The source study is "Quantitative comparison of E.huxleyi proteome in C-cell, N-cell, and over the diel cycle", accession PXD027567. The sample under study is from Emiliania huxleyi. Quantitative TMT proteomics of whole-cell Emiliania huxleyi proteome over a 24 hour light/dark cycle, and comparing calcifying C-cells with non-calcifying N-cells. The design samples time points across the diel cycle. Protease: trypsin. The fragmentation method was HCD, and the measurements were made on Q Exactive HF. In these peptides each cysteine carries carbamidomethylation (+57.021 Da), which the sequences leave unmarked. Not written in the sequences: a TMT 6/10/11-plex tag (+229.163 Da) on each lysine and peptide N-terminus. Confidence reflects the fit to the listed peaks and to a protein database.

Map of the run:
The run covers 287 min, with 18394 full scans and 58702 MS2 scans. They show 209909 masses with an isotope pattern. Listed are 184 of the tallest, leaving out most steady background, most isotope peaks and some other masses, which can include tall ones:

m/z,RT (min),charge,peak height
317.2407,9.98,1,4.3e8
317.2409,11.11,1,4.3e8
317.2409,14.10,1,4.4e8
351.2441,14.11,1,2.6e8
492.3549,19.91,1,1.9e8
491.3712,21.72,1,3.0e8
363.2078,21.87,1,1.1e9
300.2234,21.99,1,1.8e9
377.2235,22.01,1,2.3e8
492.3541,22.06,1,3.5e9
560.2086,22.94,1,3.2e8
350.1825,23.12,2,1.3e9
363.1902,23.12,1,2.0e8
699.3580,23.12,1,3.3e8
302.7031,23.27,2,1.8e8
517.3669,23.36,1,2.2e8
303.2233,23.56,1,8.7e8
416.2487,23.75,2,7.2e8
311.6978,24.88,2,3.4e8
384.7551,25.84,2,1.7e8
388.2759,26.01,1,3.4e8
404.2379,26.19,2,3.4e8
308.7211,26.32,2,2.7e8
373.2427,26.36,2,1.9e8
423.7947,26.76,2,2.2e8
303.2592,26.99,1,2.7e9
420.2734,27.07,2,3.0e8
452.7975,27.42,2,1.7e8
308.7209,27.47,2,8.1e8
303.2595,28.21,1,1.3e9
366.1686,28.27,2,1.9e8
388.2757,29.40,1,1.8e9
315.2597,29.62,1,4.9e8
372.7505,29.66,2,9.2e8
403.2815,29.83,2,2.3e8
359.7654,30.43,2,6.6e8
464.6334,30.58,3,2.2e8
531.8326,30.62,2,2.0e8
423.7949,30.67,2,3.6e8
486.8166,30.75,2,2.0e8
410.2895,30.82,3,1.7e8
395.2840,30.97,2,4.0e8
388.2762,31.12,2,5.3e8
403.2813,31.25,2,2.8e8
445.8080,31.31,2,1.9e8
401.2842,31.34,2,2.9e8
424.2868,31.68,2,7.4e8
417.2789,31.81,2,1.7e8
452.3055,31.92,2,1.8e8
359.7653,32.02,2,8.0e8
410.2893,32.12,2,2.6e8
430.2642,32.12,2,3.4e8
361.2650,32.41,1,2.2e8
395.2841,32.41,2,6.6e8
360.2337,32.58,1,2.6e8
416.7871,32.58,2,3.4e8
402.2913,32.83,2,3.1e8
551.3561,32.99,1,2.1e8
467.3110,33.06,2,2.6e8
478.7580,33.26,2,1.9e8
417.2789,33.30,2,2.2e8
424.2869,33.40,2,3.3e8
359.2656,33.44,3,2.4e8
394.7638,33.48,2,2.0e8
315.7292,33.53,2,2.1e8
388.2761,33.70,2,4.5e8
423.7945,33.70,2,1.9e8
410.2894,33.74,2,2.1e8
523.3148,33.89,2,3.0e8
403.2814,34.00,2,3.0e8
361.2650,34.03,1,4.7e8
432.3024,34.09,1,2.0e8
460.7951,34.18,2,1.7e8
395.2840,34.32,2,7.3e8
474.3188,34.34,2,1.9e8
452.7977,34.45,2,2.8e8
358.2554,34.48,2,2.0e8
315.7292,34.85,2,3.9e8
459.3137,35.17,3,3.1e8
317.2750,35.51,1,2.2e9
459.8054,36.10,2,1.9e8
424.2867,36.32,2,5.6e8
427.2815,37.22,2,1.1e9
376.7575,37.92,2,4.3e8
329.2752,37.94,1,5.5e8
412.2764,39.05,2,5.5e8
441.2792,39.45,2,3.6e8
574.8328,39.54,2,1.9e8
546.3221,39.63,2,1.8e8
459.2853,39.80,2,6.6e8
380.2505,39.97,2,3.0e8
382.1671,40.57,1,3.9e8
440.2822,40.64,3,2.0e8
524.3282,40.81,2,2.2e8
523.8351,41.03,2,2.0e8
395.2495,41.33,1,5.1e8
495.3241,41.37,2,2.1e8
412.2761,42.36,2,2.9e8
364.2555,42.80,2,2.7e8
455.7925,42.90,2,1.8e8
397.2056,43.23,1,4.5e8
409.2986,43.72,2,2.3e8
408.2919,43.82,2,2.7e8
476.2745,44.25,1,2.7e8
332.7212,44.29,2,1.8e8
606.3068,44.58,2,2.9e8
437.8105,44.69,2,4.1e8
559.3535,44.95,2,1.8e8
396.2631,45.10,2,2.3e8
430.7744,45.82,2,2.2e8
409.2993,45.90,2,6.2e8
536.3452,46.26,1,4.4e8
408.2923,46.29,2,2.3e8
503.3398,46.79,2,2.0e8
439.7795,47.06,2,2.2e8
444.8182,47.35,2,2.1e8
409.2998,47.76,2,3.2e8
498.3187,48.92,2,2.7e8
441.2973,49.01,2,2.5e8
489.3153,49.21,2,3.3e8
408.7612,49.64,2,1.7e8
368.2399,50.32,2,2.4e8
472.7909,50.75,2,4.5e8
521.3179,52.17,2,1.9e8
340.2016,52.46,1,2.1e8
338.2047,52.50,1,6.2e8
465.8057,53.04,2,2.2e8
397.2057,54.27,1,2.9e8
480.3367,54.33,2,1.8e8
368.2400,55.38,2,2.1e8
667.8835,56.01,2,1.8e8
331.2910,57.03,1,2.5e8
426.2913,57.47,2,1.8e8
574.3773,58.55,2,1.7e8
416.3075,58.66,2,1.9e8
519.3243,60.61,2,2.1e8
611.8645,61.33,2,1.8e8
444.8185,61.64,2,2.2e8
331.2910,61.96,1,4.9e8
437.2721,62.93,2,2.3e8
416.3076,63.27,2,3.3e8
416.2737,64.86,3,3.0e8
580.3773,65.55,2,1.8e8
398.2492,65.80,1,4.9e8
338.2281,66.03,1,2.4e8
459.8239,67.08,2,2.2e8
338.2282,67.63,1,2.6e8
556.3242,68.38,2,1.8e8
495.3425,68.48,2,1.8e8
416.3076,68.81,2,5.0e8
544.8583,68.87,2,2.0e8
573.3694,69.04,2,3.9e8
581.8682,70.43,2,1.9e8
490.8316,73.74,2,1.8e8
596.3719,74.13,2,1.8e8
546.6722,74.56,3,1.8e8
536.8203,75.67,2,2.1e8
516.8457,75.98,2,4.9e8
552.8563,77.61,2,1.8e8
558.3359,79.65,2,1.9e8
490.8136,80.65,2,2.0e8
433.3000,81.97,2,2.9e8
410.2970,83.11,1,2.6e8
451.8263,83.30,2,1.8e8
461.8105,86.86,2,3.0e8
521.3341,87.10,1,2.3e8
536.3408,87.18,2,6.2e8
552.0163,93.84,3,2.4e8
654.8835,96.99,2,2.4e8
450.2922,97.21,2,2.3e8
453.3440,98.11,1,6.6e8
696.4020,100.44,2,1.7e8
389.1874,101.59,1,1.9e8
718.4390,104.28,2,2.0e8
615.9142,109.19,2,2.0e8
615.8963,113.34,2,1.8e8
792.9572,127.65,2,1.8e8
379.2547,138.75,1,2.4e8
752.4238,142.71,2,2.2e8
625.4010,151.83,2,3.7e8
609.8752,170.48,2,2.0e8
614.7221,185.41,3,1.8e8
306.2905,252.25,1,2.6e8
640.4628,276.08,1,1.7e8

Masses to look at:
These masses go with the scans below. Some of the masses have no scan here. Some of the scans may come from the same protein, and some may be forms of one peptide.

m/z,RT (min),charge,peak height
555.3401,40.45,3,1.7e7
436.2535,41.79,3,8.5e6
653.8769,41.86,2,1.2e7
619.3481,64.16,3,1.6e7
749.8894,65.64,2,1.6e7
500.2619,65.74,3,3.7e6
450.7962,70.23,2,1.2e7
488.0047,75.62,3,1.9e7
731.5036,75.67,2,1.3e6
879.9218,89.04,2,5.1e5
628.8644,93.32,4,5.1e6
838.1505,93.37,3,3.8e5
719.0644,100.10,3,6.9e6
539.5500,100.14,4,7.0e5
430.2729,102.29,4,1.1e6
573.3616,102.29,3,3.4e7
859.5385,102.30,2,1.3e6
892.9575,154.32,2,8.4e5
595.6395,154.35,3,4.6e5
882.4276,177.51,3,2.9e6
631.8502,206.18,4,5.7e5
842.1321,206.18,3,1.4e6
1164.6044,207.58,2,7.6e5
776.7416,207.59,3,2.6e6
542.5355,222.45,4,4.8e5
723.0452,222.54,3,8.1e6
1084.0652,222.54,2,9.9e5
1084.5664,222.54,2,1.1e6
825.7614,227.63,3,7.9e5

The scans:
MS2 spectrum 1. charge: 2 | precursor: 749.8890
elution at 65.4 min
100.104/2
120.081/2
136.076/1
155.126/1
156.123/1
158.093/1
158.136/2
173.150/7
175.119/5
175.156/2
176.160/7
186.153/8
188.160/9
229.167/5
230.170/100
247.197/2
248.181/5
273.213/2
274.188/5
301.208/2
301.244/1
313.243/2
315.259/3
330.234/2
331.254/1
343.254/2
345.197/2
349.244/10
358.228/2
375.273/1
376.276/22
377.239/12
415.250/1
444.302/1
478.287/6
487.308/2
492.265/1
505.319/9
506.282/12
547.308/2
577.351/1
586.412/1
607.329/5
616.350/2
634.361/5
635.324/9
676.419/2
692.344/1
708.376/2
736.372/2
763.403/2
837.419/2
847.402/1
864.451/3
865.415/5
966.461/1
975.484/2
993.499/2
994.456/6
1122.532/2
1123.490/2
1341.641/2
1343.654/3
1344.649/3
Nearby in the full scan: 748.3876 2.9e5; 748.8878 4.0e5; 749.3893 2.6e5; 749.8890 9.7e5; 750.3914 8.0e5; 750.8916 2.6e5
Interpreted peaks:
376.276,y1
505.319,y2
634.361,y3
763.403,y4
864.451,y5
993.499,y6
1122.532,y7
377.239,b1
506.282,b2
635.324,b3
736.372,b4
865.415,b5
994.456,b6
1123.490,b7
487.308,y2-H2O
616.350,y3-H2O
975.484,y6-H2O
847.402,b5-H2O
349.244,a1
478.287,a2
607.329,a3
708.376,a4
837.419,a5
966.461,a6
120.081,immonium F
230.170,cleaved tag
Peptide call: FEETEEEK
Confidence: 0.99

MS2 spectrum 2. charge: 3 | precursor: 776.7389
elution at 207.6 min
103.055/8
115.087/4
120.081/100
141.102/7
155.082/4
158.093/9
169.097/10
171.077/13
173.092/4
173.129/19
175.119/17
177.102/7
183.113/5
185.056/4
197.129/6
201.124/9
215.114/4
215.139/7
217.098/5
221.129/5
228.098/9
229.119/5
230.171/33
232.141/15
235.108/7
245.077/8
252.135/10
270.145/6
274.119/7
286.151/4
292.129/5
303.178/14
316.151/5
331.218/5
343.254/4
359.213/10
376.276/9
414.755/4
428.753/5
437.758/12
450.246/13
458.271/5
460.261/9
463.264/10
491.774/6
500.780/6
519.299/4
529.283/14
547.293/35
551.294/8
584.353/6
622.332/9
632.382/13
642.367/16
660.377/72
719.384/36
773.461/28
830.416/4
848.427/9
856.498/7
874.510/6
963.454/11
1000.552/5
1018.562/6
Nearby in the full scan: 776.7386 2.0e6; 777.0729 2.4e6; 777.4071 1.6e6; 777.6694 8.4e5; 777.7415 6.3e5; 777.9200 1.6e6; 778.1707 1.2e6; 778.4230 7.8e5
Interpreted peaks:
175.119,y1
232.141,y2
303.178,y3
450.246,y4
551.294,y5
622.332,y6
719.384,y7
848.427,y8
963.454,y9
359.213,b1
460.261,b2
547.293,b3
660.377,b4
773.461,b5
874.510,b6
1018.562,b8
158.093,y1-NH3
215.114,y2-NH3
286.151,y3-NH3
830.416,y8-H2O
529.283,b3-H2O
642.367,b4-H2O
856.498,b6-H2O
1000.552,b8-H2O
331.218,a1
519.299,a3
632.382,a4
141.102,internal PA-CO
155.082,internal AT-H2O
169.097,internal PA
173.092,internal AT
173.129,internal SL-CO
183.113,internal SL-H2O
197.129,internal LT-H2O
201.124,internal SL
215.139,internal LT
217.098,internal FS-H2O
229.119,internal LD
235.108,internal FS
245.077,internal DE
252.135,internal PAT-H2O
270.145,internal PAT
274.119,internal SGF-H2O
292.129,internal SGF
316.151,internal SLD
120.081,immonium F
230.171,cleaved tag
Peptide call: ETSLLTSGFSLDEPATFAGR
Confidence: 0.99

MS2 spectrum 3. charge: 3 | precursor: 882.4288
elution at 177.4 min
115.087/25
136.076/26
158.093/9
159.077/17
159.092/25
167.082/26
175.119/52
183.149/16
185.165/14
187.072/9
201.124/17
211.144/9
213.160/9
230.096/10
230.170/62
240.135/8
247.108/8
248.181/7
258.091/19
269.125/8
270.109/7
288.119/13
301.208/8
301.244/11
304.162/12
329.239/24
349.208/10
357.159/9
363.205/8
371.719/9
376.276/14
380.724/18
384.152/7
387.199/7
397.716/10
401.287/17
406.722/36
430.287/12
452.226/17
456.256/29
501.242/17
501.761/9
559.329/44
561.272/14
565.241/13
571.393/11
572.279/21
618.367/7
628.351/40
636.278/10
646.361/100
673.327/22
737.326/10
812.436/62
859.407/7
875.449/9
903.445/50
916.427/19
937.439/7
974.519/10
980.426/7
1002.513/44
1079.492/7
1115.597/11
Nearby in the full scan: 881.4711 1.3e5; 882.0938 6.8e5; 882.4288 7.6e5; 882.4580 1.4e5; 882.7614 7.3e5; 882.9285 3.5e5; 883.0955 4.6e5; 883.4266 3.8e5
Interpreted peaks:
175.119,y1
304.162,y2
565.241,y4
636.278,y5
737.326,y6
980.426,y8
329.239,b1
430.287,b2
559.329,b3
646.361,b4
903.445,b6
1002.513,b7
1115.597,b8
158.093,y1-NH3
387.199,y3-CH4SO
501.242,y4-CH4SO
572.279,y5-CH4SO
673.327,y6-CH4SO
859.407,y7-CH4SO
916.427,y8-CH4SO
1079.492,y9-CH4SO
628.351,b4-H2O
301.244,a1
618.367,a4
875.449,a6
974.519,a7
159.077,internal TG
185.165,internal VL-CO
187.072,internal GE
201.124,internal VT
213.160,internal VL
230.096,internal PC-CO
258.091,internal PC
270.109,internal TGE-H2O
288.119,internal TGE
357.159,internal PCV
136.076,immonium Y
159.092,immonium W
230.170,cleaved tag
Peptide call: VTESPCVLVTGEYGWTANM[Oxidation]ER picked at isotope +1
Confidence: 0.99

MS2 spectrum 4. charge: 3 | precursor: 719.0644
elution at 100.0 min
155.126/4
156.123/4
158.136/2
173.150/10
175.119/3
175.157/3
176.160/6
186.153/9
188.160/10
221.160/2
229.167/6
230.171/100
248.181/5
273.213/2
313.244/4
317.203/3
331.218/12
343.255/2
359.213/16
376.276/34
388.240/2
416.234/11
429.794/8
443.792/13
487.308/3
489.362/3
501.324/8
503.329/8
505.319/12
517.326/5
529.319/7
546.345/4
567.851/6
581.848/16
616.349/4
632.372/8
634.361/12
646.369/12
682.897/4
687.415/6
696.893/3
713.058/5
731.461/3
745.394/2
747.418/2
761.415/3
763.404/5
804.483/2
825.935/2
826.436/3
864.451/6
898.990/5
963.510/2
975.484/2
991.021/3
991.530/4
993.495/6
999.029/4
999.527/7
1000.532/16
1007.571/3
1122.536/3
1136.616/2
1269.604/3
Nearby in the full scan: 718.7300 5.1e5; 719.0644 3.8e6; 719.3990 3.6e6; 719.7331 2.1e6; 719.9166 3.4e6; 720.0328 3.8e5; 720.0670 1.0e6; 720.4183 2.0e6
Compared with scan 1, this peptide measures about 656.41 Da heavier. Shared peaks include that scan's y1, y2, y3, y4, y5, y6 and y7.
Interpreted peaks:
376.276,y1
505.319,y2
634.361,y3
763.404,y4
864.451,y5
993.495,y6
1122.536,y7
1269.604,y8
898.990,y11^2
359.213,b1
416.234,b2
529.319,b3
443.792,b4^2
517.326,b5^2
581.848,b6^2
646.369,b7^2
696.893,b8^2
761.415,b9^2
825.935,b10^2
487.308,y2-H2O
616.349,y3-H2O
745.394,y4-H2O
975.484,y6-H2O
331.218,a1
388.240,a2
501.324,a3
713.058,precursor-H2O^3
230.171,cleaved tag
826.436,b10^2 13C
Peptide call: EGLKFEETEEEK
Confidence: 0.99

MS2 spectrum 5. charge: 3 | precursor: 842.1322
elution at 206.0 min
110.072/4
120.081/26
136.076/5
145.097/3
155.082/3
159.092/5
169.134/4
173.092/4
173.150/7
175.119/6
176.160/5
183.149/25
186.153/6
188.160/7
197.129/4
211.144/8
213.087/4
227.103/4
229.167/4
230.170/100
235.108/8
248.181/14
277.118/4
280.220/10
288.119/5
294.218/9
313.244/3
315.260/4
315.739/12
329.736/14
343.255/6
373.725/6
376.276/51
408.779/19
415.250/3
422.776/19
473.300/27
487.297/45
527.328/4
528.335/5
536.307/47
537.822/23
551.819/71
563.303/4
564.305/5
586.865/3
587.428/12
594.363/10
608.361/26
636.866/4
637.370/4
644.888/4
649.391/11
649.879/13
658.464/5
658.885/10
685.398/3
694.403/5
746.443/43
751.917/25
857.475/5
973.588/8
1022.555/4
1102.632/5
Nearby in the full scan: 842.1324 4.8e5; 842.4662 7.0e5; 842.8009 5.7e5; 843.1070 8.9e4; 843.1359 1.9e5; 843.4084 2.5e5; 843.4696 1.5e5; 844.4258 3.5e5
Interpreted peaks:
376.276,y1
536.307,y2
649.391,y3
746.443,y4
373.725,y4^2
1022.555,y6
587.428,b1
294.218,b1^2
658.464,b2
329.736,b2^2
422.776,b3^2
973.588,b4
487.297,b4^2
1102.632,b5
551.819,b5^2
608.361,b6^2
658.885,b7^2
694.403,b8^2
751.917,b9^2
857.475,y5-H2O
649.879,b7-H2O^2
685.398,b8-H2O^2
145.097,internal TA-CO
155.082,internal TA-H2O
173.092,internal TA
183.149,internal PL-CO
211.144,internal PL
227.103,internal EP
277.118,internal FE
288.119,internal TAD
120.081,immonium F
159.092,immonium W
230.170,cleaved tag
Peptide call: KAWEELTADFEPLCK
Confidence: 0.99

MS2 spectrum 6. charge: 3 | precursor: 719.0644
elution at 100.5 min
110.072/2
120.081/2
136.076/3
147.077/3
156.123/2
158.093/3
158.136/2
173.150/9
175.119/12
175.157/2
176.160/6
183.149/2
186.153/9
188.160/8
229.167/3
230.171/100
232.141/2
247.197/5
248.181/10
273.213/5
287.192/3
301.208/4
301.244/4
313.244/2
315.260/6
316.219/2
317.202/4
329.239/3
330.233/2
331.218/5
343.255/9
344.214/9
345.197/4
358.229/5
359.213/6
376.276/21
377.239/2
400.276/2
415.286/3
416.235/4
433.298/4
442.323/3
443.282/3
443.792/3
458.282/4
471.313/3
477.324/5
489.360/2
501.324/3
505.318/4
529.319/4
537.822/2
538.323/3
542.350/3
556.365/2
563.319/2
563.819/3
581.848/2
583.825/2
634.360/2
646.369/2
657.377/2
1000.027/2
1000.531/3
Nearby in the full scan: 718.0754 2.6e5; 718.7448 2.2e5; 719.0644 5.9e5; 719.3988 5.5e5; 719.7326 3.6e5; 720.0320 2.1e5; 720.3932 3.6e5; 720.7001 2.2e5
Same precursor as scan 4. Shared peaks include that scan's b2, b3, b4^2, b6^2, b7^2, y1, y2 and y3.
Interpreted peaks:
376.276,y1
505.318,y2
634.360,y3
359.213,b1
416.235,b2
529.319,b3
443.792,b4^2
581.848,b6^2
646.369,b7^2
331.218,a1
501.324,a3
120.081,immonium F
230.171,cleaved tag
Peptide call: EGLKFEETEEEK
Confidence: 0.99

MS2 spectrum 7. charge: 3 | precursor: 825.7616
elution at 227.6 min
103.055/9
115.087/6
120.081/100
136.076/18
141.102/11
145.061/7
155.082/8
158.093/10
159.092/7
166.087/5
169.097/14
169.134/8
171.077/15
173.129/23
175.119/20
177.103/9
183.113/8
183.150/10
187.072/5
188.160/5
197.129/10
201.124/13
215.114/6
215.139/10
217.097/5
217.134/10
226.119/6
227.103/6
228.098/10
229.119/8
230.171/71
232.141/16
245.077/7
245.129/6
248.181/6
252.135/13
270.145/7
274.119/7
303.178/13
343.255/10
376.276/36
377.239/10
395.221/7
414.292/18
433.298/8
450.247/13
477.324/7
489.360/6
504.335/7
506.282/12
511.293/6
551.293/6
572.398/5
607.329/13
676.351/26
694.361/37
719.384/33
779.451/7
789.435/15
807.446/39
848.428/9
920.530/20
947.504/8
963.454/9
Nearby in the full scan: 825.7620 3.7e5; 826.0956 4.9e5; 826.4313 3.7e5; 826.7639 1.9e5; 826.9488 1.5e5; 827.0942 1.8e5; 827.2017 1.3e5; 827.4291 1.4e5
Relative to scan 2, the neutral mass is about 147.07 Da heavier. The peaks in common include scan 2's y1, y2, y3, y4, y5, y7, y8 and y9. Moved by the same mass: scan 2's b1 to 506.282 (b2 here), b2 to 607.329 (b3 here), b3 to 694.361 (b4 here), b4 to 807.446 (b5 here), b5 to 920.530 (b6 here).
Interpreted peaks:
175.119,y1
232.141,y2
303.178,y3
450.247,y4
551.293,y5
719.384,y7
848.428,y8
963.454,y9
377.239,b1
506.282,b2
607.329,b3
694.361,b4
807.446,b5
920.530,b6
158.093,y1-NH3
215.114,y2-NH3
676.351,b4-H2O
789.435,b5-H2O
779.451,a5
141.102,internal PA-CO
145.061,internal SG
169.097,internal PA
173.129,internal SL-CO
183.113,internal SL-H2O
197.129,internal LT-H2O
201.124,internal SL
215.139,internal LT
227.103,internal EP
229.119,internal LD
245.077,internal DE
252.135,internal PAT-H2O
270.145,internal PAT
120.081,immonium F
230.171,cleaved tag
Peptide call: FETSLLTSGFSLDEPATFAGR
Confidence: 0.99

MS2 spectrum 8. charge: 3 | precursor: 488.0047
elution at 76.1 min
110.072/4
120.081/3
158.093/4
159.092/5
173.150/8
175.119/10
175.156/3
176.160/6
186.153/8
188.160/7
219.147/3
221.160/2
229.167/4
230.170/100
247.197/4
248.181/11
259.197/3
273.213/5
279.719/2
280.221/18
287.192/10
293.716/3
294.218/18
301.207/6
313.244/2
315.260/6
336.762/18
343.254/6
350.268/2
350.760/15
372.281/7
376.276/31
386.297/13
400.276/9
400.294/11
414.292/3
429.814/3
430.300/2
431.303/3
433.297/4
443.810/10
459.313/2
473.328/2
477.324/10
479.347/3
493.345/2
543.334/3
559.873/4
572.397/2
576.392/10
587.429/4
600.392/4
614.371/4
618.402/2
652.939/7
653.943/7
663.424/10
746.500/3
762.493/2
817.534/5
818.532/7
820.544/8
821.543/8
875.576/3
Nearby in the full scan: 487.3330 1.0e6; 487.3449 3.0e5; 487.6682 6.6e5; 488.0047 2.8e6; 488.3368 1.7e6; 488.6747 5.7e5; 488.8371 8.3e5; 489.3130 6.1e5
Interpreted peaks:
376.276,y1
477.324,y2
576.392,y3
663.424,y4
762.493,y5
875.576,y6
587.429,b1
294.218,b1^2
350.760,b2^2
400.294,b3^2
443.810,b4^2
493.345,b5^2
459.313,y2-H2O
230.170,cleaved tag
Peptide call: KLVSVTK
Confidence: 0.99

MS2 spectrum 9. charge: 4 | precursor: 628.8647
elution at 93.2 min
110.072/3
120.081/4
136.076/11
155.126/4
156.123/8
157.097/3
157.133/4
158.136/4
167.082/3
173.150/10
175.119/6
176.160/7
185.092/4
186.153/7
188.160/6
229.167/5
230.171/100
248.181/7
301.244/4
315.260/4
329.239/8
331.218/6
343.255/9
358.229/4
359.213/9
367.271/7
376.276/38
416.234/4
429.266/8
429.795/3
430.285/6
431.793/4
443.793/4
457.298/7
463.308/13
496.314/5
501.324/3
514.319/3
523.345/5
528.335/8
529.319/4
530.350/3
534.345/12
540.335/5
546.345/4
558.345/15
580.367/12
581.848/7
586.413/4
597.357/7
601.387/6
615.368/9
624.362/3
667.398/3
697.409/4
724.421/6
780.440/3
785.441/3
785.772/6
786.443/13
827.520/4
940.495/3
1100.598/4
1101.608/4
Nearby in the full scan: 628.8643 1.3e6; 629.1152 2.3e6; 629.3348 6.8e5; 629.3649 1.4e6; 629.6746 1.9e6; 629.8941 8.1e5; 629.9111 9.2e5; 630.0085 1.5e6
Relative to scan 4, the neutral mass is about 357.26 Da heavier. Shared peaks include that scan's b1, b2, b3, b4^2, b6^2 and y1.
Interpreted peaks:
376.276,y1
367.271,y2^2
431.793,y3^2
496.314,y4^2
359.213,b1
416.234,b2
529.319,b3
443.793,b4^2
581.848,b6^2
331.218,a1
501.324,a3
624.362,precursor-H2O^4
120.081,immonium F
230.171,cleaved tag
Peptide call: EGLKFEETEEEKK
Confidence: 0.99

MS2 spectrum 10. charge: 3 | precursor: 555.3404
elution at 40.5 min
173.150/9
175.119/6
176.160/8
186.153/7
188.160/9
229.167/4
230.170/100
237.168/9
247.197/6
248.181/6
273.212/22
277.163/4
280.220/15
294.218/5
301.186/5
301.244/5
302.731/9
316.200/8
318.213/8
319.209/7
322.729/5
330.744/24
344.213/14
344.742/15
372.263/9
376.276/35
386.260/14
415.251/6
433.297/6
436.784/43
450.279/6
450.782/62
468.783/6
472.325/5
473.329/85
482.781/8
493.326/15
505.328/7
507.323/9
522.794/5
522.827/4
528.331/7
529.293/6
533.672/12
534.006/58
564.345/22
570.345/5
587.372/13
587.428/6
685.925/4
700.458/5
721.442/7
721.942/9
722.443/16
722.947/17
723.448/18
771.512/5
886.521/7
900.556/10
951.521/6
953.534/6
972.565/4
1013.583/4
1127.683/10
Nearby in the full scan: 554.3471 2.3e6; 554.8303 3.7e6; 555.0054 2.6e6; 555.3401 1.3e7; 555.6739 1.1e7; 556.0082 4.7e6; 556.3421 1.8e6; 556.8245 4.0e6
Interpreted peaks:
376.276,y1
473.329,y2
237.168,y2^2
587.372,y3
700.458,y4
415.251,y5^2
587.428,b1
294.218,b1^2
344.742,b2^2
482.781,b4^2
570.345,y3-NH3
1013.583,y7-CH4SO
771.512,b3-CH4SO
900.556,b4-CH4SO
1127.683,b6-CH4SO
534.006,precursor-CH4SO^3
230.170,cleaved tag
Peptide call: KTM[Oxidation]EINPK
Confidence: 0.99

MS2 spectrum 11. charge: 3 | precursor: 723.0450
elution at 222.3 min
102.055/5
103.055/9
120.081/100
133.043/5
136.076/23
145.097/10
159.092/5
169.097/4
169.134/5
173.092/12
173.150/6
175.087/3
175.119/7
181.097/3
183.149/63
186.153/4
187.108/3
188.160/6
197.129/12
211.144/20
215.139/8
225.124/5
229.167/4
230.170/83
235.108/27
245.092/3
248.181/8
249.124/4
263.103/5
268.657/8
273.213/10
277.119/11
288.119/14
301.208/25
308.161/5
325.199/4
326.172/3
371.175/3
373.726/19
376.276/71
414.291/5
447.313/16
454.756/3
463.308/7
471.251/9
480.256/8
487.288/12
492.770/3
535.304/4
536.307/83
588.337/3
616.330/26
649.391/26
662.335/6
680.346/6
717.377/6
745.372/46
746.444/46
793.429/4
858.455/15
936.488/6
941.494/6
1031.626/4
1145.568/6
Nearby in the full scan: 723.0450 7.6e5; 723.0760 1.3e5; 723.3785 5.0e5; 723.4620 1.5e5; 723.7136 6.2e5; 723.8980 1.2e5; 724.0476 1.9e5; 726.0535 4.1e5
Against scan 5, the neutral mass is about 357.26 Da lighter. Recurring here: scan 5's y1, y2, y3, y4 and y4^2. Moved by the same mass: that scan's b2 to 301.208 (b1 here), b4 to 616.330 (b3 here), b5 to 745.372 (b4 here).
Interpreted peaks:
376.276,y1
536.307,y2
268.657,y2^2
649.391,y3
325.199,y3^2
746.444,y4
373.726,y4^2
301.208,b1
487.288,b2
616.330,b3
745.372,b4
858.455,b5
1145.568,b8
941.494,b6-H2O
273.213,a1
588.337,a3
717.377,a4
145.097,internal TA-CO
173.092,internal TA
183.149,internal PL-CO
197.129,internal LT-H2O
211.144,internal PL
215.139,internal LT
235.108,internal DF-CO
249.124,internal FE-CO
263.103,internal DF
277.119,internal FE
288.119,internal TAD
371.175,internal PLC
102.055,immonium E
120.081,immonium F
133.043,immonium C(cam)
159.092,immonium W
230.170,cleaved tag
Peptide call: AWEELTADFEPLCK
Confidence: 0.99

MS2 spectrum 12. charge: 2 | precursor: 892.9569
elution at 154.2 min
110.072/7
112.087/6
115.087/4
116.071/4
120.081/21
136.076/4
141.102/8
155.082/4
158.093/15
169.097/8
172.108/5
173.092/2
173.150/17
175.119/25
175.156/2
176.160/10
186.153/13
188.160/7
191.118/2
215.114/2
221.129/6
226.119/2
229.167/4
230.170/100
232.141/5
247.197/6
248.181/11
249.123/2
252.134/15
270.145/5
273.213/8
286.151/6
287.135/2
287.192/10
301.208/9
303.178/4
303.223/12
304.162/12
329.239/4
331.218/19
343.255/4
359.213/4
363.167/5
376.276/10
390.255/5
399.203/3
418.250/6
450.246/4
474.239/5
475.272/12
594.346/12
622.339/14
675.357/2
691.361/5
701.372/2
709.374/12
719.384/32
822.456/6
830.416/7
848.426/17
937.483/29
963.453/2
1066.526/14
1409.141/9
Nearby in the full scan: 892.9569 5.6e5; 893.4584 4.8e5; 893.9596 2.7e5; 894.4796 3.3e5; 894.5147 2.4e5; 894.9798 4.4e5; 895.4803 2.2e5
Compared with scan 2, the neutral mass is about 543.30 Da lighter. Recurring here: scan 2's y1, y2, y3, y4, y7, y8 and y9. Moved by the same mass: that scan's b6 to 331.218 (b1 here), b8 to 475.272 (b3 here).
Interpreted peaks:
175.119,y1
232.141,y2
303.178,y3
450.246,y4
719.384,y7
848.426,y8
963.453,y9
331.218,b1
418.250,b2
475.272,b3
622.339,b4
709.374,b5
822.456,b6
937.483,b7
1066.526,b8
158.093,y1-NH3
215.114,y2-NH3
286.151,y3-NH3
701.372,y7-H2O
830.416,y8-H2O
691.361,b5-H2O
303.223,a1
390.255,a2
594.346,a4
141.102,internal PA-CO
155.082,internal AT-H2O
169.097,internal PA
173.092,internal AT
221.129,internal TF-CO
249.123,internal TF
252.134,internal PAT-H2O
270.145,internal PAT
112.087,immonium R-NH3
120.081,immonium F
230.170,cleaved tag
Peptide call: TSGFSLDEPATFAGR
Confidence: 0.99

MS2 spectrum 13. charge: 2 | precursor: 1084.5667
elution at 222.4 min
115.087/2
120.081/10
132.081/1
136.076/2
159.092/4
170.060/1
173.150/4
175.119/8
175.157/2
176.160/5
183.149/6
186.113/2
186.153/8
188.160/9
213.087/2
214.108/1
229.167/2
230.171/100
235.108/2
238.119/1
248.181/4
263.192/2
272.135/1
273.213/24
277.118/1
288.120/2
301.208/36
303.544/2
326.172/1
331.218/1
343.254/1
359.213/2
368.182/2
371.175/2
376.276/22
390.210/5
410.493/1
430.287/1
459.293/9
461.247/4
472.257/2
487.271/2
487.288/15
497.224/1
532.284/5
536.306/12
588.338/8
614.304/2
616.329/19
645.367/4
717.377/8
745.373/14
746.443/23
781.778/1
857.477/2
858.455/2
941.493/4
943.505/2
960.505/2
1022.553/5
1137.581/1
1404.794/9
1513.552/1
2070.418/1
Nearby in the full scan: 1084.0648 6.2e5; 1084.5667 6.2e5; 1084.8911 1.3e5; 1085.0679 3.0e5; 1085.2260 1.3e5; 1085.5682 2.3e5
Interpreted peaks:
376.276,y1
536.306,y2
746.443,y4
1022.553,y6
1137.581,y7
301.208,b1
487.288,b2
616.329,b3
745.373,b4
858.455,b5
857.477,y5-H2O
941.493,b6-H2O
273.213,a1
459.293,a2
588.338,a3
717.377,a4
277.118,internal FE
288.120,internal TAD
371.175,internal PLC
120.081,immonium F
159.092,immonium W
230.171,cleaved tag
Peptide call: AWEELTADFEPLCK picked at isotope +1
Confidence: 0.99

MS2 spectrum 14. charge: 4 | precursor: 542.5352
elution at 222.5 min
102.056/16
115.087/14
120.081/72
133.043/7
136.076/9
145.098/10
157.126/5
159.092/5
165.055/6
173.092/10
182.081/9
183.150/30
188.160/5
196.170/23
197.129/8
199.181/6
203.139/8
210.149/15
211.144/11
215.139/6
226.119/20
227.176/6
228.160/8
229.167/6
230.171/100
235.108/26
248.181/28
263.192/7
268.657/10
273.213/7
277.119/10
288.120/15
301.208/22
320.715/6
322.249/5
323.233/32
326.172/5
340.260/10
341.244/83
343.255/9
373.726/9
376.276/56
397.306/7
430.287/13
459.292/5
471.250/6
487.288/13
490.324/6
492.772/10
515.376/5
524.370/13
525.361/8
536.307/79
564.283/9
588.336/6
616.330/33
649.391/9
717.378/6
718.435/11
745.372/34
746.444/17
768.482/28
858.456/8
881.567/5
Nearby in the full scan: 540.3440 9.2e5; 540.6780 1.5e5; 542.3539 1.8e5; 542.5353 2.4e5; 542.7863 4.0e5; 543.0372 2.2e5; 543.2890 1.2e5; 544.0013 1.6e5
Same neutral mass as scan 11, at another charge and at about the same time. The peaks in common include scan 11's b4, b5, y1, y2, y2^2, y3, y4 and y4^2.
Interpreted peaks:
376.276,y1
536.307,y2
268.657,y2^2
649.391,y3
746.444,y4
373.726,y4^2
301.208,b1
487.288,b2
616.330,b3
745.372,b4
858.456,b5
273.213,a1
459.292,a2
588.336,a3
717.378,a4
288.120,internal TAD
102.056,immonium E
120.081,immonium F
133.043,immonium C(cam)
159.092,immonium W
230.171,cleaved tag
Peptide call: AWEELTADFEPLCK
Confidence: 0.99

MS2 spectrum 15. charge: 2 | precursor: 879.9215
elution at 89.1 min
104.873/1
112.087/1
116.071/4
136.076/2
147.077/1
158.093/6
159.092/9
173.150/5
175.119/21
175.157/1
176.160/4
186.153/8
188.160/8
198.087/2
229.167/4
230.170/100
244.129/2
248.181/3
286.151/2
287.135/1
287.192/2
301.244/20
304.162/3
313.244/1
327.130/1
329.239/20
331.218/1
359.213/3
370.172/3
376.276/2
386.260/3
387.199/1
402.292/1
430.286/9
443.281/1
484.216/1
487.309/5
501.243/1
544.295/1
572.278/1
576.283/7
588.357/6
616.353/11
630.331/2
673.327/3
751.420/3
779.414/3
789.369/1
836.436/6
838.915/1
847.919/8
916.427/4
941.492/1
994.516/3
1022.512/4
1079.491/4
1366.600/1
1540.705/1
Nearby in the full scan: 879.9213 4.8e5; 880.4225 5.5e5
Interpreted peaks:
175.119,y1
304.162,y2
329.239,b1
430.286,b2
487.309,b3
616.353,b4
779.414,b5
836.436,b6
1022.512,b7
158.093,y1-NH3
286.151,y2-H2O
287.135,y2-NH3
387.199,y3-CH4SO
501.243,y4-CH4SO
572.278,y5-CH4SO
673.327,y6-CH4SO
916.427,y8-CH4SO
1079.491,y9-CH4SO
1366.600,y12-CH4SO
301.244,a1
402.292,a2
588.357,a4
751.420,a5
994.516,a7
847.919,precursor-CH4SO^2
112.087,immonium R-NH3
136.076,immonium Y
159.092,immonium W
230.170,cleaved tag
Peptide call: VTGEYGWTANM[Oxidation]ER
Confidence: 0.98

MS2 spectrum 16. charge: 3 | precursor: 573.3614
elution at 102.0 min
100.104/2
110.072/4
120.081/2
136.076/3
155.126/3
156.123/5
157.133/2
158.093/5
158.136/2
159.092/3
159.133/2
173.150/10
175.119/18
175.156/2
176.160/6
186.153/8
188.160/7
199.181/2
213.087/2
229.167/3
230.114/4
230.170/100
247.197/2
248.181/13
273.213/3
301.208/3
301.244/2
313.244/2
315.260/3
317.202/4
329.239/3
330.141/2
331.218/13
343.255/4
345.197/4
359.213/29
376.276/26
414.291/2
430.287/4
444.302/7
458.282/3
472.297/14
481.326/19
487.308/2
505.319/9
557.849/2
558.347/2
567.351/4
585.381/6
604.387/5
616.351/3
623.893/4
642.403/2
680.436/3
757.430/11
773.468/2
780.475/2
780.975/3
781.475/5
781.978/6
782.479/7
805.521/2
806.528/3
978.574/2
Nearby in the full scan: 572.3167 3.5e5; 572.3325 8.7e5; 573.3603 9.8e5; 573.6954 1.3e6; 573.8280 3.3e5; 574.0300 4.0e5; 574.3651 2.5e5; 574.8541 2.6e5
Interpreted peaks:
376.276,y1
505.319,y2
604.387,y3
481.326,y4^2
567.351,y6^2
623.893,y7^2
680.436,y8^2
359.213,b1
472.297,b2
585.381,b3
642.403,b4
757.430,b5
557.849,b6^2
487.308,y2-H2O
558.347,y6-H2O^2
331.218,a1
444.302,a2
230.170,cleaved tag
Peptide call: EILGDKVEK
Confidence: 0.99

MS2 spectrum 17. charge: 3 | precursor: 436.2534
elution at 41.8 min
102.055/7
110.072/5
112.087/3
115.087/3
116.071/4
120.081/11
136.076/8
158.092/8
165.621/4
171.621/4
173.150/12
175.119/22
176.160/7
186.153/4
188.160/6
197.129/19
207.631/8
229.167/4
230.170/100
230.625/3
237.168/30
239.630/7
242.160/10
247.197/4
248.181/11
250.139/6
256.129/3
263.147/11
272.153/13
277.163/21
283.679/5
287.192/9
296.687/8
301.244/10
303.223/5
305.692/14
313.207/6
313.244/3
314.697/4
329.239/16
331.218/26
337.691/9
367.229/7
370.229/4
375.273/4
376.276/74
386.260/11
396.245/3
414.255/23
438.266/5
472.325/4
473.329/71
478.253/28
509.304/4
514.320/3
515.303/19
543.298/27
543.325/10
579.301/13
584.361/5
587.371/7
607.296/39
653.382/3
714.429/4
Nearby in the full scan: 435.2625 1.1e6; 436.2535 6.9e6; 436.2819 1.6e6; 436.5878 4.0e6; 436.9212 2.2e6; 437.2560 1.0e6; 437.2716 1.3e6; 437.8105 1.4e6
Relative to scan 10, the neutral mass is about 357.26 Da lighter. Recurring here: scan 10's y1, y2, y2^2 and y3.
Interpreted peaks:
376.276,y1
473.329,y2
237.168,y2^2
587.371,y3
331.218,b1
478.253,b2
607.296,b3
414.255,b2-CH4SO
543.298,b3-CH4SO
303.223,a1
579.301,a3
102.055,immonium E
230.170,cleaved tag
Peptide call: TM[Oxidation]EINPK
Confidence: 0.99

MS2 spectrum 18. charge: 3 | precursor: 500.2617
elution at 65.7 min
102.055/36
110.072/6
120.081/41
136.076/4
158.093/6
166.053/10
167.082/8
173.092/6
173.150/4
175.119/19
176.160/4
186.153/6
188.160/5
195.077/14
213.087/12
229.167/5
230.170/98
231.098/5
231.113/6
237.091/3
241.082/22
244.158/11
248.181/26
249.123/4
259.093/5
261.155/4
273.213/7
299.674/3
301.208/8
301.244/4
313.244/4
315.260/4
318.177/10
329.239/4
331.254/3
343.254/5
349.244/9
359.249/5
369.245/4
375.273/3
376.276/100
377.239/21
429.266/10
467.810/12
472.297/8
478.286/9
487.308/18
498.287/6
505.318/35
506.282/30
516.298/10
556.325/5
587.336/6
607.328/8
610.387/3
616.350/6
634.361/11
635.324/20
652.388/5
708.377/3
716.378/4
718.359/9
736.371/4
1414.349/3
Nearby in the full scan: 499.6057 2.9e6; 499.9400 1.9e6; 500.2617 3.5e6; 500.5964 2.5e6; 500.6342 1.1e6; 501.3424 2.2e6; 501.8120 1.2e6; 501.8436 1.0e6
Same neutral mass as scan 1, in a different charge state and at about the same time. Shared peaks include that scan's b1, b2, b3, b4, y1, y2 and y3.
Interpreted peaks:
376.276,y1
505.318,y2
634.361,y3
377.239,b1
506.282,b2
635.324,b3
736.371,b4
359.249,y1-NH3
487.308,y2-H2O
244.158,y2-H2O^2
616.350,y3-H2O
718.359,b4-H2O
349.244,a1
478.286,a2
607.328,a3
708.377,a4
213.087,internal ET-H2O
231.098,internal ET
241.082,internal EE-H2O
259.093,internal EE
102.055,immonium E
120.081,immonium F
230.170,cleaved tag
Peptide call: FEETEEEK
Confidence: 0.99

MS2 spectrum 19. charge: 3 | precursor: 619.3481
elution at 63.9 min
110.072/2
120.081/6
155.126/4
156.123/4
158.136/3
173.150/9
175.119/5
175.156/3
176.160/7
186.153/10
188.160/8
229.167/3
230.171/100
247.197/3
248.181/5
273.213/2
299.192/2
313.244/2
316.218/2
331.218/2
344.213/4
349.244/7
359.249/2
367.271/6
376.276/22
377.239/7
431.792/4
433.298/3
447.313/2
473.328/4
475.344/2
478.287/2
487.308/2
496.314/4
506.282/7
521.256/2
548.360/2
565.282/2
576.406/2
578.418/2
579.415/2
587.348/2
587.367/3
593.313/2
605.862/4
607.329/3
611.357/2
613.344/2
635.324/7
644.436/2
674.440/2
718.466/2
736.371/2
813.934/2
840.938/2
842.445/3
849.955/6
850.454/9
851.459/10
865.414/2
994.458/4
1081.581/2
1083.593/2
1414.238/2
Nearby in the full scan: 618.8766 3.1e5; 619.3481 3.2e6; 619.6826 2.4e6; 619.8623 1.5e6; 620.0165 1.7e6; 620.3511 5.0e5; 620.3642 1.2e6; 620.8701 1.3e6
Compared with scan 1, the neutral mass is about 357.26 Da heavier. Recurring here: scan 1's b1, b2, b3, b4, b5, b6 and y1.
Interpreted peaks:
376.276,y1
367.271,y2^2
431.792,y3^2
496.314,y4^2
611.357,y6^2
377.239,b1
506.282,b2
635.324,b3
736.371,b4
865.414,b5
994.458,b6
359.249,y1-NH3
487.308,y4-H2O^2
349.244,a1
478.287,a2
607.329,a3
613.344,precursor-H2O^3
120.081,immonium F
230.171,cleaved tag
Peptide call: FEETEEEKK
Confidence: 0.99

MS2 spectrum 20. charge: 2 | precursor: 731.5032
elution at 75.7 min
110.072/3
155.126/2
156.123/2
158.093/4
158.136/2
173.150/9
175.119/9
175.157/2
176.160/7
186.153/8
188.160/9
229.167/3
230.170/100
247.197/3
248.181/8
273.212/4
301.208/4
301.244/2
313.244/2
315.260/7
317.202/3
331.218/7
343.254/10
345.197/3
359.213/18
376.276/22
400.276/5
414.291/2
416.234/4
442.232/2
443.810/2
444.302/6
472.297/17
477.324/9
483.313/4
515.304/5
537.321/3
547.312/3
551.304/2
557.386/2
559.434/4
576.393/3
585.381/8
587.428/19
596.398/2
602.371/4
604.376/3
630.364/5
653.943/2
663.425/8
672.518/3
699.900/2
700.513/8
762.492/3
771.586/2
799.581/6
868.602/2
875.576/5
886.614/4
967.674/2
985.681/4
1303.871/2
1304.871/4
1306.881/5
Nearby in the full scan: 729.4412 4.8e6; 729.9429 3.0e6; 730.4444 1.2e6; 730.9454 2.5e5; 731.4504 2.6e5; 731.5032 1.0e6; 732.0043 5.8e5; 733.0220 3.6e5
Same neutral mass as scan 8, in a different charge state and at about the same time. Shared peaks include scan 8's b1, b4^2, y1, y2, y3, y4, y5 and y6.
Interpreted peaks:
376.276,y1
477.324,y2
576.393,y3
663.425,y4
762.492,y5
875.576,y6
587.428,b1
700.513,b2
799.581,b3
886.614,b4
443.810,b4^2
985.681,b5
868.602,b4-H2O
967.674,b5-H2O
559.434,a1
672.518,a2
771.586,a3
230.170,cleaved tag
Peptide call: KLVSVTK
Confidence: 0.99

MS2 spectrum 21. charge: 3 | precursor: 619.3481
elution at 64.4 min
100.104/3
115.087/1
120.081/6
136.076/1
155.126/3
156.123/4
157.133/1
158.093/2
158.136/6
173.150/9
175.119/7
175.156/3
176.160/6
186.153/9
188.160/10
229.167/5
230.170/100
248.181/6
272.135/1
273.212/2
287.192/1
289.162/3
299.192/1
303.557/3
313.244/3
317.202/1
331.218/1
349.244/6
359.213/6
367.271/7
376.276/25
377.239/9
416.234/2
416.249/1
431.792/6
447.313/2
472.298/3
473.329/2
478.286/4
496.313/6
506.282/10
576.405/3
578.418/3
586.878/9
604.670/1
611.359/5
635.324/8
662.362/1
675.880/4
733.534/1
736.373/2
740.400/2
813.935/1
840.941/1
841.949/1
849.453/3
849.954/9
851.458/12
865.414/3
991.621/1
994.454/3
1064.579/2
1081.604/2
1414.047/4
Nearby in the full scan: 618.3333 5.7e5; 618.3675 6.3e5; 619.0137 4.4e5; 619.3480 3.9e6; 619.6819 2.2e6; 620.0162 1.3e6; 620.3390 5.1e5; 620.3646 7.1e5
Same precursor as scan 19. Shared peaks include scan 19's b4, b5, b6, y1, y2^2, y3^2, y4^2 and y6^2.
Interpreted peaks:
376.276,y1
733.534,y2
367.271,y2^2
431.792,y3^2
991.621,y4
496.313,y4^2
611.359,y6^2
675.880,y7^2
740.400,y8^2
377.239,b1
506.282,b2
635.324,b3
736.373,b4
865.414,b5
994.454,b6
349.244,a1
478.286,a2
120.081,immonium F
230.170,cleaved tag
Peptide call: FEETEEEKK
Confidence: 0.99

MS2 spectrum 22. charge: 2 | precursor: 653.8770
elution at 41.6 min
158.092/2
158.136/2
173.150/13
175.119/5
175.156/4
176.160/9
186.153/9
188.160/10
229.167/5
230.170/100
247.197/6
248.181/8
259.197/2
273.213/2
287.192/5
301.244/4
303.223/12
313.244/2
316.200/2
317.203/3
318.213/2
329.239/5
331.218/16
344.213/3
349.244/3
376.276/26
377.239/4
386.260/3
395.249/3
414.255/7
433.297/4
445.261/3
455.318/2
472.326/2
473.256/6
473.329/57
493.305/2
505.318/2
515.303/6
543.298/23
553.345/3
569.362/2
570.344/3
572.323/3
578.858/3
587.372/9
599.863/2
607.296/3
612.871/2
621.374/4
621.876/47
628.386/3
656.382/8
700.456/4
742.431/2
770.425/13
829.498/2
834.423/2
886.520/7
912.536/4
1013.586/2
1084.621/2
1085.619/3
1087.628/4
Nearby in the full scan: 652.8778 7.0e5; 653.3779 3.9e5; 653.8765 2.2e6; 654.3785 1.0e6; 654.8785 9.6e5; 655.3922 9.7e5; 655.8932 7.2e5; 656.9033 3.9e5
The same neutral mass as scan 17, in a different charge state and at about the same time. The peaks in common include that scan's b1, b3, y1, y2 and y3.
Interpreted peaks:
376.276,y1
473.329,y2
587.372,y3
700.456,y4
829.498,y5
331.218,b1
607.296,b3
834.423,b5
455.318,y2-H2O
569.362,y3-H2O
570.344,y3-NH3
912.536,y6-CH4SO
414.255,b2-CH4SO
543.298,b3-CH4SO
656.382,b4-CH4SO
770.425,b5-CH4SO
303.223,a1
621.876,precursor-CH4SO^2
230.170,cleaved tag
Peptide call: TM[Oxidation]EINPK
Confidence: 0.99

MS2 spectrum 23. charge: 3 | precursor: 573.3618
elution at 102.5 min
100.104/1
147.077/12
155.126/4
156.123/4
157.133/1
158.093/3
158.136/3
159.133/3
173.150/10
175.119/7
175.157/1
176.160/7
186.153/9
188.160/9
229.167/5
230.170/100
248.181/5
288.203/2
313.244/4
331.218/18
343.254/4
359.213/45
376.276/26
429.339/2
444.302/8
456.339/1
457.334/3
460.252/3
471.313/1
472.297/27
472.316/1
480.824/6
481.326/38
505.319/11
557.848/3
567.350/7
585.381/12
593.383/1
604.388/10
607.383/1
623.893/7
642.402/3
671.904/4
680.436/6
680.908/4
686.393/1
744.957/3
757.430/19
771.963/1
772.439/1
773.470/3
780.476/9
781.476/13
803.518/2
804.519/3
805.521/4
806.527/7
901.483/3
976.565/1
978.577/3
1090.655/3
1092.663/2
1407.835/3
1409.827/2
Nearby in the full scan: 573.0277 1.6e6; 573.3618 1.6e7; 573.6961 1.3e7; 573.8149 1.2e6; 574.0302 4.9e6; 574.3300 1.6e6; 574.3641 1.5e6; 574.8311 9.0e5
The same precursor as scan 16. Shared peaks include that scan's b6^2, y1, y2, y3, y4^2, y6^2, y7^2 and y8^2.
Interpreted peaks:
376.276,y1
505.319,y2
604.388,y3
481.326,y4^2
567.350,y6^2
623.893,y7^2
680.436,y8^2
359.213,b1
472.297,b2
585.381,b3
642.402,b4
757.430,b5
557.848,b6^2
607.383,b7^2
671.904,b8^2
472.316,y4-H2O^2
331.218,a1
444.302,a2
429.339,internal KV-CO
457.334,internal KV
230.170,cleaved tag
Peptide call: EILGDKVEK
Confidence: 0.99

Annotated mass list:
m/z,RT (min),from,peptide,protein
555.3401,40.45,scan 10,KTM[Oxidation]EINPK,Histidine kinase/HSP90-like ATPase domain-containing protein (A0A7S3X1I3)
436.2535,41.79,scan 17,TM[Oxidation]EINPK,Histidine kinase/HSP90-like ATPase domain-containing protein (A0A7S3X1I3)
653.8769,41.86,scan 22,TM[Oxidation]EINPK,Histidine kinase/HSP90-like ATPase domain-containing protein (A0A7S3X1I3)
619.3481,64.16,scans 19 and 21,FEETEEEKK,Histidine kinase/HSP90-like ATPase domain-containing protein (A0A7S3X1I3)
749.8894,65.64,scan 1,FEETEEEK,Histidine kinase/HSP90-like ATPase domain-containing protein (A0A7S3X1I3)
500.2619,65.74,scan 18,FEETEEEK,Histidine kinase/HSP90-like ATPase domain-containing protein (A0A7S3X1I3)
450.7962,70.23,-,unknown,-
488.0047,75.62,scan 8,KLVSVTK,Histidine kinase/HSP90-like ATPase domain-containing protein (A0A7S3X1I3)
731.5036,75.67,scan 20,KLVSVTK,Histidine kinase/HSP90-like ATPase domain-containing protein (A0A7S3X1I3)
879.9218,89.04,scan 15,VTGEYGWTANM[Oxidation]ER,Histidine kinase/HSP90-like ATPase domain-containing protein (A0A7S3X1I3)
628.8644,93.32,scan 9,EGLKFEETEEEKK,Histidine kinase/HSP90-like ATPase domain-containing protein (A0A7S3X1I3)
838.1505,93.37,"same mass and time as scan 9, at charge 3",EGLKFEETEEEKK,Histidine kinase/HSP90-like ATPase domain-containing protein (A0A7S3X1I3)
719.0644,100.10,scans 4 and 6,EGLKFEETEEEK,Histidine kinase/HSP90-like ATPase domain-containing protein (A0A7S3X1I3)
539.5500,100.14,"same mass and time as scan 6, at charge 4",EGLKFEETEEEK,Histidine kinase/HSP90-like ATPase domain-containing protein (A0A7S3X1I3)
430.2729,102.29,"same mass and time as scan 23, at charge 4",EILGDKVEK,Histidine kinase/HSP90-like ATPase domain-containing protein (A0A7S3X1I3)
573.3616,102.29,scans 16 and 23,EILGDKVEK,Histidine kinase/HSP90-like ATPase domain-containing protein (A0A7S3X1I3)
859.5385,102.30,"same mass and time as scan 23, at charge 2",EILGDKVEK,Histidine kinase/HSP90-like ATPase domain-containing protein (A0A7S3X1I3)
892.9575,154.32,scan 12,TSGFSLDEPATFAGR,Histidine kinase/HSP90-like ATPase domain-containing protein (A0A7S3X1I3)
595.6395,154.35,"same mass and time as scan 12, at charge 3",TSGFSLDEPATFAGR,Histidine kinase/HSP90-like ATPase domain-containing protein (A0A7S3X1I3)
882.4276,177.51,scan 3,VTESPCVLVTGEYGWTANM[Oxidation]ER picked at isotope +1,Histidine kinase/HSP90-like ATPase domain-containing protein (A0A7S3X1I3)
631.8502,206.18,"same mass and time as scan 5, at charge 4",KAWEELTADFEPLCK,Histidine kinase/HSP90-like ATPase domain-containing protein (A0A7S3X1I3)
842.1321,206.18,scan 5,KAWEELTADFEPLCK,Histidine kinase/HSP90-like ATPase domain-containing protein (A0A7S3X1I3)
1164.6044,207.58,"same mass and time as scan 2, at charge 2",ETSLLTSGFSLDEPATFAGR,Histidine kinase/HSP90-like ATPase domain-containing protein (A0A7S3X1I3)
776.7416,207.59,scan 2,ETSLLTSGFSLDEPATFAGR,Histidine kinase/HSP90-like ATPase domain-containing protein (A0A7S3X1I3)
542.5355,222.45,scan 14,AWEELTADFEPLCK,Histidine kinase/HSP90-like ATPase domain-containing protein (A0A7S3X1I3)
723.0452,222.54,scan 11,AWEELTADFEPLCK,Histidine kinase/HSP90-like ATPase domain-containing protein (A0A7S3X1I3)
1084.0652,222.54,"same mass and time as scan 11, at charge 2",AWEELTADFEPLCK,Histidine kinase/HSP90-like ATPase domain-containing protein (A0A7S3X1I3)
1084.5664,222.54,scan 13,AWEELTADFEPLCK picked at isotope +1,Histidine kinase/HSP90-like ATPase domain-containing protein (A0A7S3X1I3)
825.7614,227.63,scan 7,FETSLLTSGFSLDEPATFAGR,Histidine kinase/HSP90-like ATPase domain-containing protein (A0A7S3X1I3)

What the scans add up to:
- Scans 1, 2, 3, 4, 5, 6, 7, 8, 9, 10, 11, 12, 13, 14, 15, 16, 17, 18, 19, 20, 21, 22 and 23: 15 peptides of Histidine kinase/HSP90-like ATPase domain-containing protein (EHUX00137_LOCUS41615, A0A7S3X1I3). These scans cover residues 532-565, 569-577, 584-604, 624-631 and 659-679 of its 719 residues.